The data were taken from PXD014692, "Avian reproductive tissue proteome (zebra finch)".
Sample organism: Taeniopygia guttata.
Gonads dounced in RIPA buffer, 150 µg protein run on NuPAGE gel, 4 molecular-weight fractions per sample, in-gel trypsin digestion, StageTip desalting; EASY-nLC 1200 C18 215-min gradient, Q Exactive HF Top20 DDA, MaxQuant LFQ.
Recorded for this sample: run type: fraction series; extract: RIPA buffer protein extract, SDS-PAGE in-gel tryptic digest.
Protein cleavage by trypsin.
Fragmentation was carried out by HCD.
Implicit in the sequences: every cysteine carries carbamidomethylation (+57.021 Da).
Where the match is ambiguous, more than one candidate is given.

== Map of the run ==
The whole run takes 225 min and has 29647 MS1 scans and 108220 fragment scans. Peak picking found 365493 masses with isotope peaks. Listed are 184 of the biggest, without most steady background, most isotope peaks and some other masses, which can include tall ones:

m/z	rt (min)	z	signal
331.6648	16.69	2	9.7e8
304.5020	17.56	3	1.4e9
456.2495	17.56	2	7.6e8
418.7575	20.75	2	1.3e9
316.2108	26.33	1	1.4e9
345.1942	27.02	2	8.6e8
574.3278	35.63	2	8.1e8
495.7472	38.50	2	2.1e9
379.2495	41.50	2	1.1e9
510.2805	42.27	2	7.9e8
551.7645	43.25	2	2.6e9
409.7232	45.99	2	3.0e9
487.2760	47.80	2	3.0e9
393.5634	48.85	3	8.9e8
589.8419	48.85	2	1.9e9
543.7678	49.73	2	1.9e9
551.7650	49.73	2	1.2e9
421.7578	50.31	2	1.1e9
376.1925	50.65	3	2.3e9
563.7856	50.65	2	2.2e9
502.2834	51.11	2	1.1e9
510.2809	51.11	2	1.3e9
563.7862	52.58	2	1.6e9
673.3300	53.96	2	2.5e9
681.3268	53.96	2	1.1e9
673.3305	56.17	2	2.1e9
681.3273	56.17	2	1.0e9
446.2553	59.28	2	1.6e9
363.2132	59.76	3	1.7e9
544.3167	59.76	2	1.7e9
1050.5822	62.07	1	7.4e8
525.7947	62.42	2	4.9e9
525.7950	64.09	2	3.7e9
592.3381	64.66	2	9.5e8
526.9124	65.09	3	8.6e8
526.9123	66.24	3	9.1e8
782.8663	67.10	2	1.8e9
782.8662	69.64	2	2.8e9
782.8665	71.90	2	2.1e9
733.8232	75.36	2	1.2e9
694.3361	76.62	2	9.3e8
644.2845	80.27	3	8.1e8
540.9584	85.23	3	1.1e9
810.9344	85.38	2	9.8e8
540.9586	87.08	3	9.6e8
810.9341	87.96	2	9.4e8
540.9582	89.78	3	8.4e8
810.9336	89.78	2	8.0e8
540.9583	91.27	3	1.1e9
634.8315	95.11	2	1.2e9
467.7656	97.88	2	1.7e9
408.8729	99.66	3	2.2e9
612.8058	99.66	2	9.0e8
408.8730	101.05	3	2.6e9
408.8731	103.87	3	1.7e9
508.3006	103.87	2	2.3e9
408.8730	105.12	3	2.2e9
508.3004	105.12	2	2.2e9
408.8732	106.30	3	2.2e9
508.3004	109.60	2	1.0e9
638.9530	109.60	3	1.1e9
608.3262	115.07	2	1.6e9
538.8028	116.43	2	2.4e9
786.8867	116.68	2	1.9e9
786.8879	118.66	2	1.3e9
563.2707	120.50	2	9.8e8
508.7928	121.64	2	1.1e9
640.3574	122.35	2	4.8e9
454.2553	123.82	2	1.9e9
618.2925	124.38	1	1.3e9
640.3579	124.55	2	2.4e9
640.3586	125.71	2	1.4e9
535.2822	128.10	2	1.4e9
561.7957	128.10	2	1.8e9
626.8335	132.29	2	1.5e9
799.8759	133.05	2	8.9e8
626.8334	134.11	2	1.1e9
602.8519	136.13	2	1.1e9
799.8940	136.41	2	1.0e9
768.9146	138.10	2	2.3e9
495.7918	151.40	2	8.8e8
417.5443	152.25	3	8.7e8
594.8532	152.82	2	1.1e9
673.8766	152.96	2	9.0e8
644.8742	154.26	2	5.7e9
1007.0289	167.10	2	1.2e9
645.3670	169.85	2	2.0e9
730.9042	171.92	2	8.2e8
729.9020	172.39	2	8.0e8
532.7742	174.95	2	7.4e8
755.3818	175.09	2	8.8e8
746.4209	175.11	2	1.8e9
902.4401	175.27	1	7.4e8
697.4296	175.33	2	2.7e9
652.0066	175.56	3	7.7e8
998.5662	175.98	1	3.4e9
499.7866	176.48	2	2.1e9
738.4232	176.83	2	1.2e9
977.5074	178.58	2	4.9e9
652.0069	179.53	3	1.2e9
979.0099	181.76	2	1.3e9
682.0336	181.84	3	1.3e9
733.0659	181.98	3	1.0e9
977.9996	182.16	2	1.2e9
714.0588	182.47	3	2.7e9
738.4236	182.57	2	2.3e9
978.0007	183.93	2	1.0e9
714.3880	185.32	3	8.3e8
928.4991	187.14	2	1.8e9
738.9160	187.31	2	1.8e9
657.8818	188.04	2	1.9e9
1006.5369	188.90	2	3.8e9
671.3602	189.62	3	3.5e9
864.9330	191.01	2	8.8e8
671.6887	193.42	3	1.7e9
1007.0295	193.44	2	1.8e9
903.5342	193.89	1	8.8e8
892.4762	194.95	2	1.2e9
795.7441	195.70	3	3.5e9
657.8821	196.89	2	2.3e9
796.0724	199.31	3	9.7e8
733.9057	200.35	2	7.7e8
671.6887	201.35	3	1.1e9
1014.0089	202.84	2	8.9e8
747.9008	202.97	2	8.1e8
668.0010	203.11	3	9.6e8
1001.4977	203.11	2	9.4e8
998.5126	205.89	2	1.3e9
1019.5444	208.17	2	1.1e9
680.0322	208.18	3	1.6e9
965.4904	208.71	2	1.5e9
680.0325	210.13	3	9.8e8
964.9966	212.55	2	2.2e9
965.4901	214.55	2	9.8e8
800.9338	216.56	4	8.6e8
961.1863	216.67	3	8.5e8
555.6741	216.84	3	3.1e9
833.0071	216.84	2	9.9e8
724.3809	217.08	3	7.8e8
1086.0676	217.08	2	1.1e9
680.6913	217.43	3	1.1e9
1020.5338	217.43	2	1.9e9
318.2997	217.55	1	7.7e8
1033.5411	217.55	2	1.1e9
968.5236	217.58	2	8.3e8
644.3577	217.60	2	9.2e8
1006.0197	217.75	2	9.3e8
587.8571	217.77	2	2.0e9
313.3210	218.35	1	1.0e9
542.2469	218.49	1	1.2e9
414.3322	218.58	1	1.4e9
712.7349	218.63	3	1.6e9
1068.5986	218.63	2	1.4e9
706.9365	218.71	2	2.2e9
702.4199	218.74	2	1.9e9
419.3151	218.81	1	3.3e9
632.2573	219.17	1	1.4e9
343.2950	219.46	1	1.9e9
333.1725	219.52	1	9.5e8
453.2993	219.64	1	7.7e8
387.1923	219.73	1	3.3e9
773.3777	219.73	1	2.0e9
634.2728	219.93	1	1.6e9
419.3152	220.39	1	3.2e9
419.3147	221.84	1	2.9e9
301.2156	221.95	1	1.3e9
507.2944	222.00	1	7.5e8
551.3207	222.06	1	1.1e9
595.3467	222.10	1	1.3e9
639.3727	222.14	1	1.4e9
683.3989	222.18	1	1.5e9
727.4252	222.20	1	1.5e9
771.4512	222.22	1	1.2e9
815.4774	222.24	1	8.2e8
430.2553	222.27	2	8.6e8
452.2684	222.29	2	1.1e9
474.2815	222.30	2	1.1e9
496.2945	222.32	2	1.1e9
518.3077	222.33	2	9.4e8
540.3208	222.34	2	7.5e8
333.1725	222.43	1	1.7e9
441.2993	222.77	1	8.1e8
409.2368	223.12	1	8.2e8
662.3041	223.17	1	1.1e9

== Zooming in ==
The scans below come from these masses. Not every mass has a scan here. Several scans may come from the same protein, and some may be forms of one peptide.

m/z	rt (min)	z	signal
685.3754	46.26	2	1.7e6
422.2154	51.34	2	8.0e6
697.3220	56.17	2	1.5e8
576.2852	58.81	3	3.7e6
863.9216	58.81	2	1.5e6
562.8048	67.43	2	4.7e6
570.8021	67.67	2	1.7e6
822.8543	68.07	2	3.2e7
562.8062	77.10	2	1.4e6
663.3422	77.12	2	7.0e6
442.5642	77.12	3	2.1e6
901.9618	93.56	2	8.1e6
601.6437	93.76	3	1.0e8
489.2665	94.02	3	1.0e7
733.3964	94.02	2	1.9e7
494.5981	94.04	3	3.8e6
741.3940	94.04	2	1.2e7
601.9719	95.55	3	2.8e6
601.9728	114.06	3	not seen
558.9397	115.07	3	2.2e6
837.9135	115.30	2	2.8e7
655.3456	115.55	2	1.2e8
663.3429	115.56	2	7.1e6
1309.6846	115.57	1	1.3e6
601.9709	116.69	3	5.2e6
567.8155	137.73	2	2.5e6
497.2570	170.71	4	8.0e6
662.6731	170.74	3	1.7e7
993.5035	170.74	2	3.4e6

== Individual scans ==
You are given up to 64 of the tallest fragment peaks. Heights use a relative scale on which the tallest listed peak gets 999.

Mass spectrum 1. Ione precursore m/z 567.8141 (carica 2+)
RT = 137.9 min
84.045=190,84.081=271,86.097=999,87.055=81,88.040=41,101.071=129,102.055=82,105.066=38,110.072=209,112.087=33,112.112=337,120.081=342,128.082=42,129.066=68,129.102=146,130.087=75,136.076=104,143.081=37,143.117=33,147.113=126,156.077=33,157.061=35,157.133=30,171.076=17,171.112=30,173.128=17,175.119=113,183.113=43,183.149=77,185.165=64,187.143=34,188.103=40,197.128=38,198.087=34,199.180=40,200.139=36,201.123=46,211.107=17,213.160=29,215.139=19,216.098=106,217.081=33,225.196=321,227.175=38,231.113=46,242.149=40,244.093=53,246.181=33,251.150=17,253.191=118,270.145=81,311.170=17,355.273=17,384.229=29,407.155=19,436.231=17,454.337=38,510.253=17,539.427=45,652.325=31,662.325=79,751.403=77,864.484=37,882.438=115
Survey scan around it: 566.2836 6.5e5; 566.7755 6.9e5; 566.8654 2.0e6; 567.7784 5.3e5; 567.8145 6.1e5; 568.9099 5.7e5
Ions assigned: 86.097 is immonium L/I, 112.112 is a1+, 225.196 is a2+, 84.081 is immonium K-NH3, 84.045 is immonium E-H2O, 129.102 is y1-H2O+, 147.113 is y1+, 253.191 is b2+, 882.438 is y7+, 216.098 is internal NE-CO, 136.076 is immonium Y, 102.055 is immonium E, 87.055 is immonium N, 751.403 is y6+, 130.087 is y1-NH3+, 244.093 is internal NE, 246.181 is y2+, 652.325 is y5+, 384.229 is b3+, 407.155 is internal YNE
Ranked matches:
1) [Delta:H(2)C(2)]-LLMVYNEVK	0.60

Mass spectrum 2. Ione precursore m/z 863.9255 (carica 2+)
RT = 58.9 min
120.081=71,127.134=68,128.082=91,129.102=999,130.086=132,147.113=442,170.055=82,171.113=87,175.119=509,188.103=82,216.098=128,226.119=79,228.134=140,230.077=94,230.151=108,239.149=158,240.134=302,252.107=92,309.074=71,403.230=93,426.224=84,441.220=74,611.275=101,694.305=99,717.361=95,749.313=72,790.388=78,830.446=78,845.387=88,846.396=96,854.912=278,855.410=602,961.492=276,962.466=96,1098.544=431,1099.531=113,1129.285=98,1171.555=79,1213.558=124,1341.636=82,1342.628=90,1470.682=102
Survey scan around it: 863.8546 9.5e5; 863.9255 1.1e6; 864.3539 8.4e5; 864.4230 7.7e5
Ions assigned: 855.410 is prec-NH3++, 175.119 is y1+, 1098.544 is y8+, 240.134 is b2-NH3+, 854.912 is prec-H2O++, 961.492 is y7+, 239.149 is b2-H2O+, 1213.558 is y9+, 1470.682 is y11+, 611.275 is b5-H2O+, 717.361 is y5+, 403.230 is y3+, 1342.628 is y10+ iso1, 1341.636 is y10+, 830.446 is y6+, 749.313 is b6-NH3+
Ranked matches:
1) QKEQDHMIQWVER	0.90

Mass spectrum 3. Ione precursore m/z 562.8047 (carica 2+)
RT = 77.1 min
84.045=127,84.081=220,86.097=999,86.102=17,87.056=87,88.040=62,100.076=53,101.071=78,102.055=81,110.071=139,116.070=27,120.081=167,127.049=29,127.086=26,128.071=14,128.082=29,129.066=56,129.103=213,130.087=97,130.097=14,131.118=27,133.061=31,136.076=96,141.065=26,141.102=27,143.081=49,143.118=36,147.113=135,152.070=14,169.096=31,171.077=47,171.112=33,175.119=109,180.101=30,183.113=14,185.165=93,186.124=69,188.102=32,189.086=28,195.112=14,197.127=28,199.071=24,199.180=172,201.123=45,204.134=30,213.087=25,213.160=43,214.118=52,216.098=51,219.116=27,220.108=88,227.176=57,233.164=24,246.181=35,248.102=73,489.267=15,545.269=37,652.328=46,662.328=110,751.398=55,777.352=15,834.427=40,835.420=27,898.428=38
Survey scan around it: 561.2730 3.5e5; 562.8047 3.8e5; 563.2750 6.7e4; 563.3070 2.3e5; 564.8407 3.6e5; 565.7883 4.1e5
Ions assigned: 86.097 is immonium L/I, 84.081 is immonium K-NH3, 129.103 is y1-H2O+, 199.180 is a2+, 147.113 is y1+, 84.045 is immonium E-H2O, 130.087 is y1-NH3+, 136.076 is immonium Y, 87.056 is immonium N, 102.055 is immonium E, 227.176 is b2+, 751.398 is y6+, 652.328 is y5+, 898.428 is y7+, 246.181 is y2+, 489.267 is y4+
Ranked matches:
1) LLM[Oxidation]VYNEVK	0.99

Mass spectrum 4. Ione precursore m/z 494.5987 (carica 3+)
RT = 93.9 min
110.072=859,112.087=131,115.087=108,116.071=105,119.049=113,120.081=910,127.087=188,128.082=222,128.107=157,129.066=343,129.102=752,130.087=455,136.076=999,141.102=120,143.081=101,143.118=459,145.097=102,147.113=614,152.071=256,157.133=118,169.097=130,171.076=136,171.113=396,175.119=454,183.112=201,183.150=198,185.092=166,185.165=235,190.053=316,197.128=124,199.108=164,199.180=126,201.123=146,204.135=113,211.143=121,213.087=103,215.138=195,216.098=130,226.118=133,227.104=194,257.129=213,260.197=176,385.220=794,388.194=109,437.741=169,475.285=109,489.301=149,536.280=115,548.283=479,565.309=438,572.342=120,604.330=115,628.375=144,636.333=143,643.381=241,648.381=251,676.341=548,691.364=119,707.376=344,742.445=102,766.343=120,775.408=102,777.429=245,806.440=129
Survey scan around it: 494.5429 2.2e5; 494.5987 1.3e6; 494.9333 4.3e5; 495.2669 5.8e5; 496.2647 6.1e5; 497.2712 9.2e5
Ions assigned: 136.076 is immonium Y, 385.220 is b3+, 129.102 is y1-H2O+, 147.113 is y1+, 676.341 is b5+, 548.283 is b4+, 130.087 is y1-NH3+, 707.376 is y6+, 643.381 is y6-CH4SO+, 127.087 is b2-NH3++, 260.197 is y2+, 489.301 is y4+, 636.333 is y5+, 112.087 is immonium R-NH3, 806.440 is y7+, 572.342 is y5-CH4SO+, 775.408 is b6+, 742.445 is y7-CH4SO+
Ranked matches:
1) RLDYQVAM[Oxidation]QTLK	0.99

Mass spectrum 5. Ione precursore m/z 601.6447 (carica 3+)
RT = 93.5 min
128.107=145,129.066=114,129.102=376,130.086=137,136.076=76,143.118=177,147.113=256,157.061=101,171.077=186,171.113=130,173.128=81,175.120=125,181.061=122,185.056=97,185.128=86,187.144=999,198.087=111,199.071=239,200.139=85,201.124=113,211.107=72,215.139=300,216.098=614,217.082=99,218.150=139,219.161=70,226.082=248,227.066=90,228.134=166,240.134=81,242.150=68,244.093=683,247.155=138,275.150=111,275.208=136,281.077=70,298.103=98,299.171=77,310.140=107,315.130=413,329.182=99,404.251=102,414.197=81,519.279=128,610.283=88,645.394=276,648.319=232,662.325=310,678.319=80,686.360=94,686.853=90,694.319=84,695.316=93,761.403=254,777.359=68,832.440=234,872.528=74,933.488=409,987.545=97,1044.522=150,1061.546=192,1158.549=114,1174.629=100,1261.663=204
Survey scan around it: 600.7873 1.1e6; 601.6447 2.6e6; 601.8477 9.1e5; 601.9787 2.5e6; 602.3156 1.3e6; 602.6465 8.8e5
Ions assigned: 244.093 is b2+, 216.098 is a2+, 315.130 is b3+, 933.488 is y8+, 129.102 is y1-H2O+, 147.113 is y1+, 761.403 is y6+, 226.082 is b2-H2O+, 832.440 is y7+, 648.319 is y5+, 1261.663 is y11+, 1061.546 is y9+, 143.118 is internal AV-CO, 228.134 is internal VQ, 1044.522 is y9-NH3+, 130.086 is y1-NH3+, 275.208 is y2+, 171.113 is internal AV, 519.279 is y4+, 201.124 is internal SL, 404.251 is y3+, 1174.629 is y10+, 329.182 is internal QSL, 298.103 is b3-NH3+, 686.360 is y12-H2O++, 227.066 is b2-NH3+, 686.853 is y12-NH3++, 185.128 is internal AI, 200.139 is internal VQ-CO, 173.128 is internal SL-CO, 414.197 is b4+, 299.171 is internal AVQ, 242.150 is internal LQ
Ranked matches:
1) NEAVQSLQTAIEDEKK	0.99

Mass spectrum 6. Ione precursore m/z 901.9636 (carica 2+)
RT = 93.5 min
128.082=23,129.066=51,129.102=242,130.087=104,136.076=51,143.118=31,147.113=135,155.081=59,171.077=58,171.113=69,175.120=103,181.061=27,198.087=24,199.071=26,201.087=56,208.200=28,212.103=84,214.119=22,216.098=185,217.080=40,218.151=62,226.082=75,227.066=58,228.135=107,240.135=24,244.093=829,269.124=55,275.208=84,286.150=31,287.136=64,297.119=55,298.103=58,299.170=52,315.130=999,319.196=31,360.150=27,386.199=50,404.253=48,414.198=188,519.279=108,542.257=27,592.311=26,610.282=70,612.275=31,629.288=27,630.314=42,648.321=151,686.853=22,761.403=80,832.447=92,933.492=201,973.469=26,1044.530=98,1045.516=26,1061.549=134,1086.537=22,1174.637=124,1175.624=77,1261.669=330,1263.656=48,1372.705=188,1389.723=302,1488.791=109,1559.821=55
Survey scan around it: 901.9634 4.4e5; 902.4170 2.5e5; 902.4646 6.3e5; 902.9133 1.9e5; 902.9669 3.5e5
The same neutral mass as scan 5, at another charge and at about the same time. Recurring here: scan 5's y4+, y5+, y6+, y7+, y8+, y9+, y10+ and y11+.
Ions assigned: 315.130 is b3+, 244.093 is b2+, 1261.669 is y11+, 1389.723 is y12+, 129.102 is y1-H2O+, 933.492 is y8+, 414.198 is b4+, 1372.705 is y12-NH3+, 216.098 is a2+, 648.321 is y5+, 147.113 is y1+, 1061.549 is y9+, 1174.637 is y10+, 1488.791 is y13+, 519.279 is y4+, 228.135 is internal VQ, 130.087 is y1-NH3+, 1044.530 is y9-NH3+, 832.447 is y7+, 275.208 is y2+, 761.403 is y6+, 226.082 is b2-H2O+, 171.113 is internal AV, 287.136 is a3+, 227.066 is b2-NH3+, 298.103 is b3-NH3+, 201.087 is internal EA, 1559.821 is y14+, 297.119 is b3-H2O+, 299.170 is internal AVQ, 404.253 is y3+, 630.314 is y5-H2O+, 143.118 is internal AV-CO, 542.257 is b5+, 629.288 is b6+, 686.853 is y12-NH3++
Ranked matches:
1) NEAVQSLQTAIEDEKK	0.99

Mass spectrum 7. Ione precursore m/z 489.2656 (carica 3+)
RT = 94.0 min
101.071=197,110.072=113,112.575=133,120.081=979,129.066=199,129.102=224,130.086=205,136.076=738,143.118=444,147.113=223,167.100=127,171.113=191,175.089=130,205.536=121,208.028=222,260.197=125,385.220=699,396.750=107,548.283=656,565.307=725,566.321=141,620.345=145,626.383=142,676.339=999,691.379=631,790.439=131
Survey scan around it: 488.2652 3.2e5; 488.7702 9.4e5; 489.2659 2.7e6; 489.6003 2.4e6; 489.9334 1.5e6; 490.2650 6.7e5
Relative to scan 4, the neutral mass is about 16.00 Da lighter. Recurring here: scan 4's b3+, b4+, b5+, y1+ and y2+. Moved by the same mass: that scan's y5+ to 620.345, y6+ to 691.379.
Ions assigned: 676.339 is b5+, 136.076 is immonium Y, 385.220 is b3+, 548.283 is b4+, 691.379 is y6+, 143.118 is internal VA-CO, 129.102 is y1-H2O+, 147.113 is y1+, 130.086 is y1-NH3+, 101.071 is immonium Q, 171.113 is internal VA, 620.345 is y5+, 260.197 is y2+
Ranked matches:
1) RLDYQVAMQTLK	0.99

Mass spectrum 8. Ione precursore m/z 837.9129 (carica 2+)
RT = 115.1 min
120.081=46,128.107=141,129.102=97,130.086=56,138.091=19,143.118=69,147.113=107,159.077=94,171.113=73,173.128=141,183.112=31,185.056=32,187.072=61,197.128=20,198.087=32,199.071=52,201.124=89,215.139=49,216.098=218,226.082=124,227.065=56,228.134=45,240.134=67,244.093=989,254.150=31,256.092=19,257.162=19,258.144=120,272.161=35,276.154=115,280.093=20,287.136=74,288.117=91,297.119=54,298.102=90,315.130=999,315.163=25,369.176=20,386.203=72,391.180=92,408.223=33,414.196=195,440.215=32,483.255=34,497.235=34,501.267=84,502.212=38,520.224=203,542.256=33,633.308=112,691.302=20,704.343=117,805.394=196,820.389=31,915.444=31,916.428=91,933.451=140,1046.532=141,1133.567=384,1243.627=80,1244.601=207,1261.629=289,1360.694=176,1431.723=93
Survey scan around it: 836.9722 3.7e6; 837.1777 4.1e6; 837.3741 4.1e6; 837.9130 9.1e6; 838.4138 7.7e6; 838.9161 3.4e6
Against scan 5, this peptide measures about 128.10 Da lighter. Shared peaks include scan 5's b2+, b3+, b4+ and y1+. Moved by the same mass: that scan's y3+ to 276.154 (y2+ here), y4+ to 391.180 (y3+ here), y5+ to 520.224 (y4+ here), y6+ to 633.308 (y5+ here), y7+ to 704.343 (y6+ here).
Ions assigned: 315.130 is b3+, 244.093 is b2+, 1133.567 is y10+, 1261.629 is y11+, 216.098 is a2+, 1244.601 is y11-NH3+, 520.224 is y4+, 805.394 is y7+, 414.196 is b4+, 1360.694 is y12+, 1046.532 is y9+, 173.128 is internal SL-CO, 933.451 is y8+, 226.082 is b2-H2O+, 258.144 is y2-H2O+, 704.343 is y6+, 276.154 is y2+, 633.308 is y5+, 147.113 is y1+, 129.102 is y1-H2O+, 1431.723 is y13+, 391.180 is y3+, 916.428 is y8-NH3+, 298.102 is b3-NH3+, 201.124 is internal SL, 287.136 is a3+, 171.113 is internal AV, 386.203 is a4+, 143.118 is internal AV-CO, 130.086 is y1-NH3+, 227.065 is b2-NH3+, 297.119 is b3-H2O+, 228.134 is internal VQ, 502.212 is y4-H2O+, 542.256 is b5+, 915.444 is y8-H2O+, 183.112 is internal SL-H2O, 315.163 is internal VQS
Ranked matches:
1) NEAVQSLQTAIEDEK	0.99

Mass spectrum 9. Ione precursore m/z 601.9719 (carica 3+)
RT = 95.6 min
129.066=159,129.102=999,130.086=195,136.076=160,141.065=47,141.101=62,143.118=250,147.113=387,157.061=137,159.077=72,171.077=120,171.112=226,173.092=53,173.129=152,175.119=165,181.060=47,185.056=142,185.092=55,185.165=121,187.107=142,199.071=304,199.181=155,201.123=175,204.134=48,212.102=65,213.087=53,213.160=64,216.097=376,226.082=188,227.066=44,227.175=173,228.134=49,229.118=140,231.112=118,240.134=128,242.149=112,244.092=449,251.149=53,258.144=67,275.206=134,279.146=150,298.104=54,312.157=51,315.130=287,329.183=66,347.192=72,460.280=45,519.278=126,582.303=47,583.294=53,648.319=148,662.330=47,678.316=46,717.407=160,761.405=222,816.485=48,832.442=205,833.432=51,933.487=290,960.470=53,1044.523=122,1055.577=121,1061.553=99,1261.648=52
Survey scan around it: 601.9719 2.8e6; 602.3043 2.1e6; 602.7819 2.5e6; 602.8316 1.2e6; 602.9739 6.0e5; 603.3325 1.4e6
Against scan 6, this peptide measures about 0.98 Da heavier. The peaks in common include that scan's y1+, y2+, y4+, y5+, y6+, y7+, y8+ and y9+.
Ions assigned: 129.102 is y1-H2O+, 244.092 is b2+, 147.113 is y1+, 216.097 is a2+, 933.487 is y8+, 315.130 is b3+, 761.405 is y6+, 832.442 is y7+, 130.086 is y1-NH3+, 226.082 is b2-H2O+, 648.319 is y5+, 275.206 is y2+, 519.278 is y4+, 1044.523 is y9-NH3+, 1061.553 is y9+, 329.183 is internal SLQ, 298.104 is b3-NH3+, 227.066 is b2-NH3+
Ranked matches:
1) NEAVQ[Deamidated]SLQTAIEDEKK	0.50
2) NEAVQSLQTAIEDEKK as its M+1 isotope	0.40
The 1 Da shift has two readings: isotope or deamidation.

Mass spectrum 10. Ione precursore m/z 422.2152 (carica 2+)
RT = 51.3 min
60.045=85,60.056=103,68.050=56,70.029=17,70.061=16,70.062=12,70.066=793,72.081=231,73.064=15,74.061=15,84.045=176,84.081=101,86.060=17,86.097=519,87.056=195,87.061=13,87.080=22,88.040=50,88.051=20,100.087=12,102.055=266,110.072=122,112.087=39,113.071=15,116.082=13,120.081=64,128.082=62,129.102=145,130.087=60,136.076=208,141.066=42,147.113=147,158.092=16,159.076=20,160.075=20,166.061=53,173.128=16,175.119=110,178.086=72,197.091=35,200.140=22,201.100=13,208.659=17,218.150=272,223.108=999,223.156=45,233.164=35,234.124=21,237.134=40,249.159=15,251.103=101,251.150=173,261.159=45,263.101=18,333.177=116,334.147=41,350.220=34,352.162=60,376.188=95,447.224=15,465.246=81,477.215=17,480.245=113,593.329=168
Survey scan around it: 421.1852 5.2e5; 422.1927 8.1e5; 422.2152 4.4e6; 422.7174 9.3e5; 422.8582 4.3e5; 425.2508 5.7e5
Ions assigned: 223.108 is a2+, 86.097 is immonium L/I, 218.150 is y2+, 136.076 is immonium Y, 593.329 is y5+, 147.113 is y1+, 129.102 is y1-H2O+, 333.177 is y3+, 480.245 is y4+, 84.081 is immonium K-NH3, 251.103 is b2+, 376.188 is internal LFD, 60.045 is a1+, 120.081 is immonium F, 130.087 is y1-NH3+, 88.040 is immonium D, 261.159 is internal LF, 233.164 is internal LF-CO, 200.140 is y2-H2O+, 263.101 is internal FD, 447.224 is internal LFDA
Ranked matches:
1) SYLFDAK	0.99

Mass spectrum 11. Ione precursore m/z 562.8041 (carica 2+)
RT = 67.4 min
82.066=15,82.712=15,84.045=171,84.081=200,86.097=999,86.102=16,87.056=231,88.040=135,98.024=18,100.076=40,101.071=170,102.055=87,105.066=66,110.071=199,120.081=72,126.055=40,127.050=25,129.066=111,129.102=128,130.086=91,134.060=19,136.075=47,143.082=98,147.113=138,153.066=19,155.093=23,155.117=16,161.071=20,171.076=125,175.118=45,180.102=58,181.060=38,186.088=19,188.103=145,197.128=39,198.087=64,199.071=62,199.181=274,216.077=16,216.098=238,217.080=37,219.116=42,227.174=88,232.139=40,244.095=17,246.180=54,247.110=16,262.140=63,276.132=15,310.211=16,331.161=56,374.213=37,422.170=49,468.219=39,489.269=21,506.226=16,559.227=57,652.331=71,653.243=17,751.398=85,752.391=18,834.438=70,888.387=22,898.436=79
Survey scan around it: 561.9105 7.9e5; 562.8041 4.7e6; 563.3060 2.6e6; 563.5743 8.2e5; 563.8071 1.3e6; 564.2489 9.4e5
The same precursor as scan 3, but 10 min earlier. The peaks in common include scan 3's b2+, y1+, y2+, y4+, y5+, y6+ and y7+.
Ions assigned: 86.097 is immonium L/I, 199.181 is a2+, 87.056 is immonium N, 84.081 is immonium K-NH3, 84.045 is immonium E-H2O, 147.113 is y1+, 129.102 is y1-H2O+, 130.086 is y1-NH3+, 227.174 is b2+, 102.055 is immonium E, 751.398 is y6+, 898.436 is y7+, 652.331 is y5+, 834.438 is y7-CH4SO+, 246.180 is y2+, 136.075 is immonium Y, 374.213 is b3+, 489.269 is y4+, 310.211 is b3-CH4SO+, 506.226 is internal VYNE
Ranked matches:
1) LLM[Oxidation]VYNEVK	0.99

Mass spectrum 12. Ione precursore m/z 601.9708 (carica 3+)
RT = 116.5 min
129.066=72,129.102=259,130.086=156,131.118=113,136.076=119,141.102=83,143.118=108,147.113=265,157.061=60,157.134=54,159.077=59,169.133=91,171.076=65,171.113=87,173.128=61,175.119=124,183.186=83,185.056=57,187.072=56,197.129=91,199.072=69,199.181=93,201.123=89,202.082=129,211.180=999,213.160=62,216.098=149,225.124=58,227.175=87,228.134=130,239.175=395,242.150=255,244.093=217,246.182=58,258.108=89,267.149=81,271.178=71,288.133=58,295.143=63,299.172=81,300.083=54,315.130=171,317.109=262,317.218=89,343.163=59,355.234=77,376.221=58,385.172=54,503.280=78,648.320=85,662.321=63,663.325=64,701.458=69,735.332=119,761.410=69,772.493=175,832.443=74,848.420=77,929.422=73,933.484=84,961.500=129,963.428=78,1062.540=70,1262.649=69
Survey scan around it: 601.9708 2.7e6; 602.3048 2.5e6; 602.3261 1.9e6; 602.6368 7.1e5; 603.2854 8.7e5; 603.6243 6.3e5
Against scan 6, the neutral mass is about 0.98 Da heavier. The peaks in common include scan 6's b2+, b3+, y1+, y5+, y6+, y7+ and y8+. Moved by the same mass: that scan's y9+ to 1062.540, y11+ to 1262.649.
Ions assigned: 147.113 is y1+, 129.102 is y1-H2O+, 244.093 is b2+, 315.130 is b3+, 130.086 is y1-NH3+, 216.098 is a2+, 648.320 is y5+, 933.484 is y8+, 832.443 is y7+, 1062.540 is y9+, 761.410 is y6+, 1262.649 is y11+
Ranked matches:
1) NEAVQSLQ[Deamidated]TAIEDEKK	0.95

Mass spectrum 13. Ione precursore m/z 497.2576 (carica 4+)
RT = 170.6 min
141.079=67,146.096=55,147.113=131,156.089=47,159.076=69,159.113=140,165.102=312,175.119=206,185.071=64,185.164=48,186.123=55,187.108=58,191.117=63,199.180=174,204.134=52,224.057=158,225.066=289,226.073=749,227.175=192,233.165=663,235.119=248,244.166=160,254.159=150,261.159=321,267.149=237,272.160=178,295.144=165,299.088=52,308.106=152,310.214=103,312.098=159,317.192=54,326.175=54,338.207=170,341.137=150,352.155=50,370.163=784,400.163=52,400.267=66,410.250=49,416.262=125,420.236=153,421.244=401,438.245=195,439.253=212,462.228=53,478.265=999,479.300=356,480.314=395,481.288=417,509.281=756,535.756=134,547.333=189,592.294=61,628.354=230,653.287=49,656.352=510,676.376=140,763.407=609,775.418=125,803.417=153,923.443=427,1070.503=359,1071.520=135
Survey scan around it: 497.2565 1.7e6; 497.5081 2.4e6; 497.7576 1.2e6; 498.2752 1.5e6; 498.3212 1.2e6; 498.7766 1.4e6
Ions assigned: 509.281 is b5+, 763.407 is y6+, 656.352 is b6+, 923.443 is y7+, 481.288 is a5+, 1070.503 is y8+, 628.354 is a6+, 438.245 is b4+, 547.333 is y4+, 244.166 is y2+, 420.236 is b4-H2O+, 803.417 is b7+, 254.159 is b2+, 676.376 is y5+, 535.756 is y8++, 147.113 is y1+, 775.418 is a7+, 400.267 is y3+, 592.294 is y9++, 462.228 is y7++, 410.250 is a4+
Ranked matches:
1) RPPSAFFLFCSEFRPK	0.99

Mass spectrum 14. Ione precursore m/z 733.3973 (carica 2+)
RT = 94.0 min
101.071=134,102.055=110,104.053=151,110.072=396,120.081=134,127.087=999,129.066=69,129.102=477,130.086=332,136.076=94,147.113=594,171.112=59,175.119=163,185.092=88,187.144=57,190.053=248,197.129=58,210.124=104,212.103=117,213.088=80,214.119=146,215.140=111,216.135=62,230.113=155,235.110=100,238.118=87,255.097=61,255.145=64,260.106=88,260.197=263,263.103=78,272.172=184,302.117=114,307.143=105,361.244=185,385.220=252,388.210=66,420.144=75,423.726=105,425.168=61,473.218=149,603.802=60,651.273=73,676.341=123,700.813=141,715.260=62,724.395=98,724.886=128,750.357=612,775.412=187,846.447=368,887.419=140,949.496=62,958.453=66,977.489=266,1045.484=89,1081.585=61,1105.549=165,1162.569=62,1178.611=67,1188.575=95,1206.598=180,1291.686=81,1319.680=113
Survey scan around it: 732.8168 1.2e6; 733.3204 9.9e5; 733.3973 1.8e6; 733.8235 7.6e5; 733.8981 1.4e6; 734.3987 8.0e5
Same neutral mass as scan 7, at another charge and at about the same time. Shared peaks include that scan's b3+, b5+, y1+ and y2+.
Ions assigned: 147.113 is y1+, 129.102 is y1-H2O+, 846.447 is b7+, 130.086 is y1-NH3+, 977.489 is b8+, 260.197 is y2+, 385.220 is b3+, 775.412 is b6+, 361.244 is y3+, 1206.598 is b10+, 1105.549 is b9+, 104.053 is immonium M, 101.071 is immonium Q, 724.886 is prec-NH3++, 676.341 is b5+, 1319.680 is b11+, 423.726 is b7++, 724.395 is prec-H2O++, 1188.575 is b10-H2O+, 136.076 is immonium Y, 1291.686 is y11-H2O+, 388.210 is b6++, 949.496 is a8+, 603.802 is b10++
Ranked matches:
1) RLDYQVAMQTLK	0.99

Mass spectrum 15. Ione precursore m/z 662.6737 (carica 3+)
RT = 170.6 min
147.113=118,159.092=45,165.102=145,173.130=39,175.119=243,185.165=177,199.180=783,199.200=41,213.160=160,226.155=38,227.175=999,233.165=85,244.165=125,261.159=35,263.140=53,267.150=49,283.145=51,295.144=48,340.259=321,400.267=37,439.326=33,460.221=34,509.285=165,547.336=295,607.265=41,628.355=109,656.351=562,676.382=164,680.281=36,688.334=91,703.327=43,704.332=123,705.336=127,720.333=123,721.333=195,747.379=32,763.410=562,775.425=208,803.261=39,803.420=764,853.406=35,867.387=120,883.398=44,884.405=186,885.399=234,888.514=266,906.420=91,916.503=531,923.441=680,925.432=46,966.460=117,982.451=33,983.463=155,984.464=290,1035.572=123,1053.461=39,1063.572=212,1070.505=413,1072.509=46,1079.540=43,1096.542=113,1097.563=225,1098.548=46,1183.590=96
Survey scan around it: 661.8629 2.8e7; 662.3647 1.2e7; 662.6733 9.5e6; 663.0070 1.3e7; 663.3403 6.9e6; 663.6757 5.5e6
The same neutral mass as scan 13, at another charge and at about the same time. Recurring here: that scan's y1+, y2+, y3+, y4+, y5+, y6+, y7+ and y8+.
Ions assigned: 803.420 is b7+, 923.441 is y7+, 656.351 is b6+, 763.410 is y6+, 916.503 is b8+, 1070.505 is y8+, 547.336 is y4+, 888.514 is a8+, 1063.572 is b9+, 775.425 is a7+, 509.285 is b5+, 676.382 is y5+, 244.165 is y2+, 1035.572 is a9+, 147.113 is y1+, 628.355 is a6+, 1183.590 is y9+, 906.420 is y7-NH3+, 233.165 is internal FL-CO, 267.150 is internal FF-CO, 295.144 is internal FF, 226.155 is y2-H2O+, 400.267 is y3+, 261.159 is internal FL
Ranked matches:
1) RPPSAFFLFCSEFRPK	0.99

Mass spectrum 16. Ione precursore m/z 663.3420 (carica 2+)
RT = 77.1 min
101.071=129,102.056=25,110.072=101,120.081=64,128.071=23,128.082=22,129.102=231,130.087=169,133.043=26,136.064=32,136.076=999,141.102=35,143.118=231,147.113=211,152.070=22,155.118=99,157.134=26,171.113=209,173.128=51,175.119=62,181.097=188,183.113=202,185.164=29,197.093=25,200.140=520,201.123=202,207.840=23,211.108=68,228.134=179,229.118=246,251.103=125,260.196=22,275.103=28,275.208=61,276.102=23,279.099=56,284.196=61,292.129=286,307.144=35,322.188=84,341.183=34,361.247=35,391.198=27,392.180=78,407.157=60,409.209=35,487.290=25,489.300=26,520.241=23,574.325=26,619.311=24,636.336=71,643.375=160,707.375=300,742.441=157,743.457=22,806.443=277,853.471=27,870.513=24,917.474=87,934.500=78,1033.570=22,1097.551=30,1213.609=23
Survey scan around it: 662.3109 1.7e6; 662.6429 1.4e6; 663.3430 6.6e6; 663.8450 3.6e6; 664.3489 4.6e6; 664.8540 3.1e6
Against scan 4, the neutral mass is about 156.10 Da lighter. Shared peaks include that scan's y1+, y2+, y4+, y5+, y6+ and y7+. Moved by the same mass: that scan's b3+ to 229.118 (b2+ here), b4+ to 392.180 (b3+ here), b5+ to 520.241 (b4+ here), b6+ to 619.311 (b5+ here).
Ions assigned: 136.076 is immonium Y, 200.140 is internal QV-CO, 707.375 is y6+, 292.129 is internal YQ, 806.443 is y7+, 229.118 is b2+, 129.102 is y1-H2O+, 143.118 is internal VA-CO, 147.113 is y1+, 171.113 is internal VA, 201.123 is a2+, 228.134 is internal QV, 130.087 is y1-NH3+, 643.375 is y6-CH4SO+, 742.441 is y7-CH4SO+, 101.071 is immonium Q, 251.103 is internal DY-CO, 917.474 is y8-NH3+, 392.180 is b3+, 934.500 is y8+, 636.336 is y5+, 211.108 is b2-H2O+, 407.157 is internal DYQ, 279.099 is internal DY, 361.247 is y3+, 1097.551 is y9+, 391.198 is internal YQV, 489.300 is y4+, 619.311 is b5+, 520.241 is b4+, 276.102 is internal M[Oxidation]Q, 260.196 is y2+, 1033.570 is y9-CH4SO+
Ranked matches:
1) LDYQVAM[Oxidation]QTLK	0.99

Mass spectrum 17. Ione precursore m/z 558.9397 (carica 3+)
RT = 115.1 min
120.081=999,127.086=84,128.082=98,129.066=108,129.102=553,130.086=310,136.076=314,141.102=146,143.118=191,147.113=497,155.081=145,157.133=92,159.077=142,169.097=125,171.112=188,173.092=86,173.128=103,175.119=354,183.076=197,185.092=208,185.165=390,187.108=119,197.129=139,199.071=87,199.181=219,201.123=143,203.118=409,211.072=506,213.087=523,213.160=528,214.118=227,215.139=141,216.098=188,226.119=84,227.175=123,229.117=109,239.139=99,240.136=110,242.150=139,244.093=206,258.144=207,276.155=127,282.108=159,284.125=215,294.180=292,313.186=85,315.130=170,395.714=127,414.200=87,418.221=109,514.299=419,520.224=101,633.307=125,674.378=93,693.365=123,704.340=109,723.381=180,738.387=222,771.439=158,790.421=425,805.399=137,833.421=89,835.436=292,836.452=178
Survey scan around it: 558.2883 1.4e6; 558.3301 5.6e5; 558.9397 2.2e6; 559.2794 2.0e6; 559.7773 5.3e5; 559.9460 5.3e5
The same neutral mass as scan 8, at another charge and at about the same time. Recurring here: scan 8's b3+, b4+, y1+, y2+, y4+, y5+, y6+ and y7+.
Ions assigned: 129.102 is y1-H2O+, 147.113 is y1+, 130.086 is y1-NH3+, 258.144 is y2-H2O+, 244.093 is b2+, 216.098 is a2+, 315.130 is b3+, 805.399 is y7+, 276.155 is y2+, 633.307 is y5+, 704.340 is y6+, 520.224 is y4+, 414.200 is b4+
Ranked matches:
1) NEAVQSLQTAIEDEK	0.90

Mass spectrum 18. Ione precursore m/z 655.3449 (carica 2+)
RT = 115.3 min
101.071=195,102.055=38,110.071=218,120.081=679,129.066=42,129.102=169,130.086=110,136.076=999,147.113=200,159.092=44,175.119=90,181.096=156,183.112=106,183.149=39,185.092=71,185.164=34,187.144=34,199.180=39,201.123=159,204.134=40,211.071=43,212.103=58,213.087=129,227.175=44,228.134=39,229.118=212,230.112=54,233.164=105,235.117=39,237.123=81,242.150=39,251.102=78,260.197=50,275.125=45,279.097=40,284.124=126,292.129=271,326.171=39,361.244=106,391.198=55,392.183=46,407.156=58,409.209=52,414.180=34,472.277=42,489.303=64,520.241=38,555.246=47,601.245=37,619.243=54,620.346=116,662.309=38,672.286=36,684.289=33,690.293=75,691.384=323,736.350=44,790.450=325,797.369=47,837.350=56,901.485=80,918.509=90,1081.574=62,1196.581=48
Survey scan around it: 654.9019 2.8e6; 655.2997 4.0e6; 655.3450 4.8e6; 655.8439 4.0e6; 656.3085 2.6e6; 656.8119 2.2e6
Relative to scan 16, this peptide measures about 15.99 Da lighter. Shared peaks include that scan's b2+, b3+, b4+, y1+, y2+, y3+ and y4+. Moved by the same mass: scan 16's y5+ to 620.346, y6+ to 691.384, y7+ to 790.450, y8+ to 918.509, y9+ to 1081.574.
Ions assigned: 136.076 is immonium Y, 790.450 is y7+, 691.384 is y6+, 292.129 is internal YQ, 229.118 is b2+, 147.113 is y1+, 101.071 is immonium Q, 129.102 is y1-H2O+, 201.123 is a2+, 620.346 is y5+, 130.086 is y1-NH3+, 361.244 is y3+, 918.509 is y8+, 901.485 is y8-NH3+, 251.102 is internal DY-CO, 489.303 is y4+, 1081.574 is y9+, 407.156 is internal DYQ, 212.103 is internal QT-H2O, 391.198 is internal YQV, 230.112 is internal QT, 260.197 is y2+, 392.183 is b3+, 472.277 is y4-NH3+, 279.097 is internal DY, 228.134 is internal QV, 520.241 is b4+
Ranked matches:
1) LDYQVAMQTLK	0.99

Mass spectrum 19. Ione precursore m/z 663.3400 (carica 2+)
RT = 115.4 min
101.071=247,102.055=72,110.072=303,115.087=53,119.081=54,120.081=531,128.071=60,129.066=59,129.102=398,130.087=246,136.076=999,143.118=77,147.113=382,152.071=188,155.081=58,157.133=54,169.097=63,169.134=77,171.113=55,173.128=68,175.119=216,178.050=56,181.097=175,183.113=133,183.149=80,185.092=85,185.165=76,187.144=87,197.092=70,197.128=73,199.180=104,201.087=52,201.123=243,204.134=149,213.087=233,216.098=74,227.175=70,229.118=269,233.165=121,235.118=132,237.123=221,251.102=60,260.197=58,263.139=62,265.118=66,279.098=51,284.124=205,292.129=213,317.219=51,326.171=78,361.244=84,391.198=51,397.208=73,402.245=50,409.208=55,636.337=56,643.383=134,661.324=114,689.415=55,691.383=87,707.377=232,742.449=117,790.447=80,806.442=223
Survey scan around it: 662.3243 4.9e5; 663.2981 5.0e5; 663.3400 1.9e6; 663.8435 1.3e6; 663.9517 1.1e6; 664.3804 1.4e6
Same precursor as scan 16, but 38 min later. Shared peaks include that scan's b2+, y1+, y2+, y3+, y5+, y6+ and y7+.
Ions assigned: 136.076 is immonium Y, 129.102 is y1-H2O+, 147.113 is y1+, 229.118 is b2+, 101.071 is immonium Q, 130.087 is y1-NH3+, 201.123 is a2+, 707.377 is y6+, 806.442 is y7+, 742.449 is y7-CH4SO+, 361.244 is y3+, 260.197 is y2+, 636.337 is y5+, 391.198 is internal YQV
Ranked matches:
1) LDYQVAM[Oxidation]QTLK	0.99

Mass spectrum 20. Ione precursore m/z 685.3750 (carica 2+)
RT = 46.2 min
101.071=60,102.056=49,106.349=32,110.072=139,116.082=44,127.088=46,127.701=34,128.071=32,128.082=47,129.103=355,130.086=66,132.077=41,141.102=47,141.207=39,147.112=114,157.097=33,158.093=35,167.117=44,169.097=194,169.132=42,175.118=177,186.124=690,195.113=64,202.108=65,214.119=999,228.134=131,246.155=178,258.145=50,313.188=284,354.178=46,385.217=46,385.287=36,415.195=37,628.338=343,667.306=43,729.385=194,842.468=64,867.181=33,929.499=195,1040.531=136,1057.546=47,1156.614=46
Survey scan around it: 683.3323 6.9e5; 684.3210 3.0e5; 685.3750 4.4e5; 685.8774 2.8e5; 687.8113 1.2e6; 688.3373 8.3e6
Ions assigned: 214.119 is b2+, 186.124 is a2+, 129.103 is y1-H2O+, 628.338 is y5+, 313.188 is b3+, 929.499 is y8+, 729.385 is y6+, 1040.531 is y9-NH3+, 228.134 is internal VQ, 147.112 is y1+, 130.086 is y1-NH3+, 842.468 is y7+, 101.071 is immonium Q, 258.145 is y2-NH3+, 385.217 is y3-H2O+, 1156.614 is y10+, 354.178 is internal PQQ
Ranked matches:
1) NVVQSITPQQQK	0.99

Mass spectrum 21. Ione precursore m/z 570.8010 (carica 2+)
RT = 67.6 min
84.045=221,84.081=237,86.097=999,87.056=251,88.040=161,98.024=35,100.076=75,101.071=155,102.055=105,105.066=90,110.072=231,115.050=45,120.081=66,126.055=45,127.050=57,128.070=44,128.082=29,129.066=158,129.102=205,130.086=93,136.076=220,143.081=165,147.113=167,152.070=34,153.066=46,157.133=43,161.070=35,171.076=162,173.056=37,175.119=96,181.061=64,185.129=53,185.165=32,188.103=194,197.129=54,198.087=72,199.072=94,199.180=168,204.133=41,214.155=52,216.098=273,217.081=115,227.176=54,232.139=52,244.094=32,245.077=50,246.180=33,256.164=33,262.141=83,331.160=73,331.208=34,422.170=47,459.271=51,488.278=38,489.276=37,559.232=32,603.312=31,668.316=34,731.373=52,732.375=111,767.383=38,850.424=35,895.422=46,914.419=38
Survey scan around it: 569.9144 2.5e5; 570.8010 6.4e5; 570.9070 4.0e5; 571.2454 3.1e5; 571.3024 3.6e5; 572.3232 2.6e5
Ions assigned: 86.097 is immonium L/I, 87.056 is immonium N, 84.081 is immonium K-NH3, 84.045 is immonium E-H2O, 136.076 is immonium Y, 129.102 is y1-H2O+, 199.180 is a2+, 147.113 is y1+, 102.055 is immonium E, 130.086 is y1-NH3+, 227.176 is b2+, 895.422 is b7+, 914.419 is y7+, 489.276 is b4+, 246.180 is y2+
Ranked matches:
1) LLM[Dioxidation]VYNEVK	0.35

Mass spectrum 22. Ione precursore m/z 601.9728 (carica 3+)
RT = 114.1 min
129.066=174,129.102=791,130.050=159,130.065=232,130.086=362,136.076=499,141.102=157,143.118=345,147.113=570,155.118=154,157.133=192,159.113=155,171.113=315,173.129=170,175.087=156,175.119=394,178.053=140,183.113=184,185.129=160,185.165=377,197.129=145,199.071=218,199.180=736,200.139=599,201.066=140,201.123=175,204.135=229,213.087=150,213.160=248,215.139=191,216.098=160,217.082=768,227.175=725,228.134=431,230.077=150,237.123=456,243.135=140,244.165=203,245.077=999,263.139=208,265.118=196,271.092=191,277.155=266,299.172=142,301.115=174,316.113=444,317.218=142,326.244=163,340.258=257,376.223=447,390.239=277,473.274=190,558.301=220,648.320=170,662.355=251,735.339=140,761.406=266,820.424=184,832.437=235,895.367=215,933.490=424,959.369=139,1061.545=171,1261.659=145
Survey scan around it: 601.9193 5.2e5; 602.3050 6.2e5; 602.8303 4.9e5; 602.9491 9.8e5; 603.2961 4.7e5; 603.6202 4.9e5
Same precursor as scan 12, but 2 min earlier. A modification may sit on another residue here, which would move the fragments between the two sites. Recurring here: scan 12's y1+, y5+, y6+, y7+ and y8+.
Ions assigned: 245.077 is b2+, 129.102 is y1-H2O+, 217.082 is a2+, 147.113 is y1+, 316.113 is b3+, 933.490 is y8+, 130.086 is y1-NH3+, 761.406 is y6+, 832.437 is y7+, 1061.545 is y9+, 648.320 is y5+, 1261.659 is y11+, 299.172 is internal AVQ
Ranked matches:
1) N[Deamidated]EAVQSLQTAIEDEKK	0.98

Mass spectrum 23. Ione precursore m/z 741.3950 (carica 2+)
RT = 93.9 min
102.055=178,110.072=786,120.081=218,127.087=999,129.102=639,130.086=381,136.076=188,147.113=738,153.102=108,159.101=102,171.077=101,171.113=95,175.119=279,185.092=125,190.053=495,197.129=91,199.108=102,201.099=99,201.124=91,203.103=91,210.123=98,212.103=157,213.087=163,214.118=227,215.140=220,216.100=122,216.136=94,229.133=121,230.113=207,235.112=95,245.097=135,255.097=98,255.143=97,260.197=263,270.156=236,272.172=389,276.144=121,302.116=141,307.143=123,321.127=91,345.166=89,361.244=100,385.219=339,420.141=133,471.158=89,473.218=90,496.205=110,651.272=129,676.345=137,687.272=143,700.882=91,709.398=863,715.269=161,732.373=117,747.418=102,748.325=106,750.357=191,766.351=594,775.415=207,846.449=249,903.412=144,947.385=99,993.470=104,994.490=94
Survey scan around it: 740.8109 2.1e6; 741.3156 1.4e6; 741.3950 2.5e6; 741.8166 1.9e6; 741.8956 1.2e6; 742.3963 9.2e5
The same neutral mass as scan 4, in a different charge state and at about the same time. Recurring here: that scan's b3+, b5+, b6+, y1+ and y2+.
Ions assigned: 709.398 is prec-CH4SO++, 147.113 is y1+, 129.102 is y1-H2O+, 130.086 is y1-NH3+, 385.219 is b3+, 260.197 is y2+, 846.449 is b7+, 775.415 is b6+, 136.076 is immonium Y, 676.345 is b5+, 747.418 is a6+, 361.244 is y3+
Ranked matches:
1) RLDYQVAM[Oxidation]QTLK	0.99

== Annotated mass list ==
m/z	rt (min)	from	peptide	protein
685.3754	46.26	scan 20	NVVQSITPQQQK	ATP synthase subunit b (A0A674HUK9)
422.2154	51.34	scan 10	SYLFDAK	ATP synthase subunit b (A0A674HUK9)
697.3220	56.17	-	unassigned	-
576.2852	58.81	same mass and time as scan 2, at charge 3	QKEQDHMIQWVER	ATP synthase subunit b (A0A674HUK9)
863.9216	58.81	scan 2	QKEQDHMIQWVER	ATP synthase subunit b (A0A674HUK9)
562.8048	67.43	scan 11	LLM[Oxidation]VYNEVK	ATP synthase subunit b (A0A674HUK9)
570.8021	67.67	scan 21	LLM[Dioxidation]VYNEVK (only a guess)	ATP synthase subunit b (A0A674HUK9), if the peptide is right
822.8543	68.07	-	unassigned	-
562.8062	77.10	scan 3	LLM[Oxidation]VYNEVK	ATP synthase subunit b (A0A674HUK9)
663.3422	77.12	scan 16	LDYQVAM[Oxidation]QTLK	ATP synthase subunit b (A0A674HUK9)
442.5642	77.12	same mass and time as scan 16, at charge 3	LDYQVAM[Oxidation]QTLK	ATP synthase subunit b (A0A674HUK9)
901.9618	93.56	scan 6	NEAVQSLQTAIEDEKK	ATP synthase subunit b (A0A674HUK9)
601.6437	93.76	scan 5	NEAVQSLQTAIEDEKK	ATP synthase subunit b (A0A674HUK9)
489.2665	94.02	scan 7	RLDYQVAMQTLK	ATP synthase subunit b (A0A674HUK9)
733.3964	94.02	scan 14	RLDYQVAMQTLK	ATP synthase subunit b (A0A674HUK9)
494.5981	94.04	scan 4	RLDYQVAM[Oxidation]QTLK	ATP synthase subunit b (A0A674HUK9)
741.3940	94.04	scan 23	RLDYQVAM[Oxidation]QTLK	ATP synthase subunit b (A0A674HUK9)
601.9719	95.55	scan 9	NEAVQ[Deamidated]SLQTAIEDEKK (uncertain)	ATP synthase subunit b (A0A674HUK9)
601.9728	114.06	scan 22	N[Deamidated]EAVQSLQTAIEDEKK	ATP synthase subunit b (A0A674HUK9)
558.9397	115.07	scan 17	NEAVQSLQTAIEDEK	ATP synthase subunit b (A0A674HUK9)
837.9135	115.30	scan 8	NEAVQSLQTAIEDEK	ATP synthase subunit b (A0A674HUK9)
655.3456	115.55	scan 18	LDYQVAMQTLK	ATP synthase subunit b (A0A674HUK9)
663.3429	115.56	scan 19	LDYQVAM[Oxidation]QTLK	ATP synthase subunit b (A0A674HUK9)
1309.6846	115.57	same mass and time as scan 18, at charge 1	LDYQVAMQTLK	ATP synthase subunit b (A0A674HUK9)
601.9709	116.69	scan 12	NEAVQSLQ[Deamidated]TAIEDEKK	ATP synthase subunit b (A0A674HUK9)
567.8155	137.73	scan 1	[Delta:H(2)C(2)]-LLMVYNEVK (uncertain)	ATP synthase subunit b (A0A674HUK9), if the peptide is right
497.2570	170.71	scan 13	RPPSAFFLFCSEFRPK	HMGB1
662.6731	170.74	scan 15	RPPSAFFLFCSEFRPK	HMGB1
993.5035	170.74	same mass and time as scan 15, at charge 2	RPPSAFFLFCSEFRPK	HMGB1

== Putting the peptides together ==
- Scans 2, 3, 4, 5, 6, 7, 8, 9, 10, 11, 12, 14, 16, 17, 18, 19, 20, 22 and 23: 8 peptides of ATP synthase subunit b (A0A674HUK9). These scans cover residues 138-153, 162-168, 184-192, 194-205 and 207-231 of its 253 residues. Scans 1 and 21 may belong here too.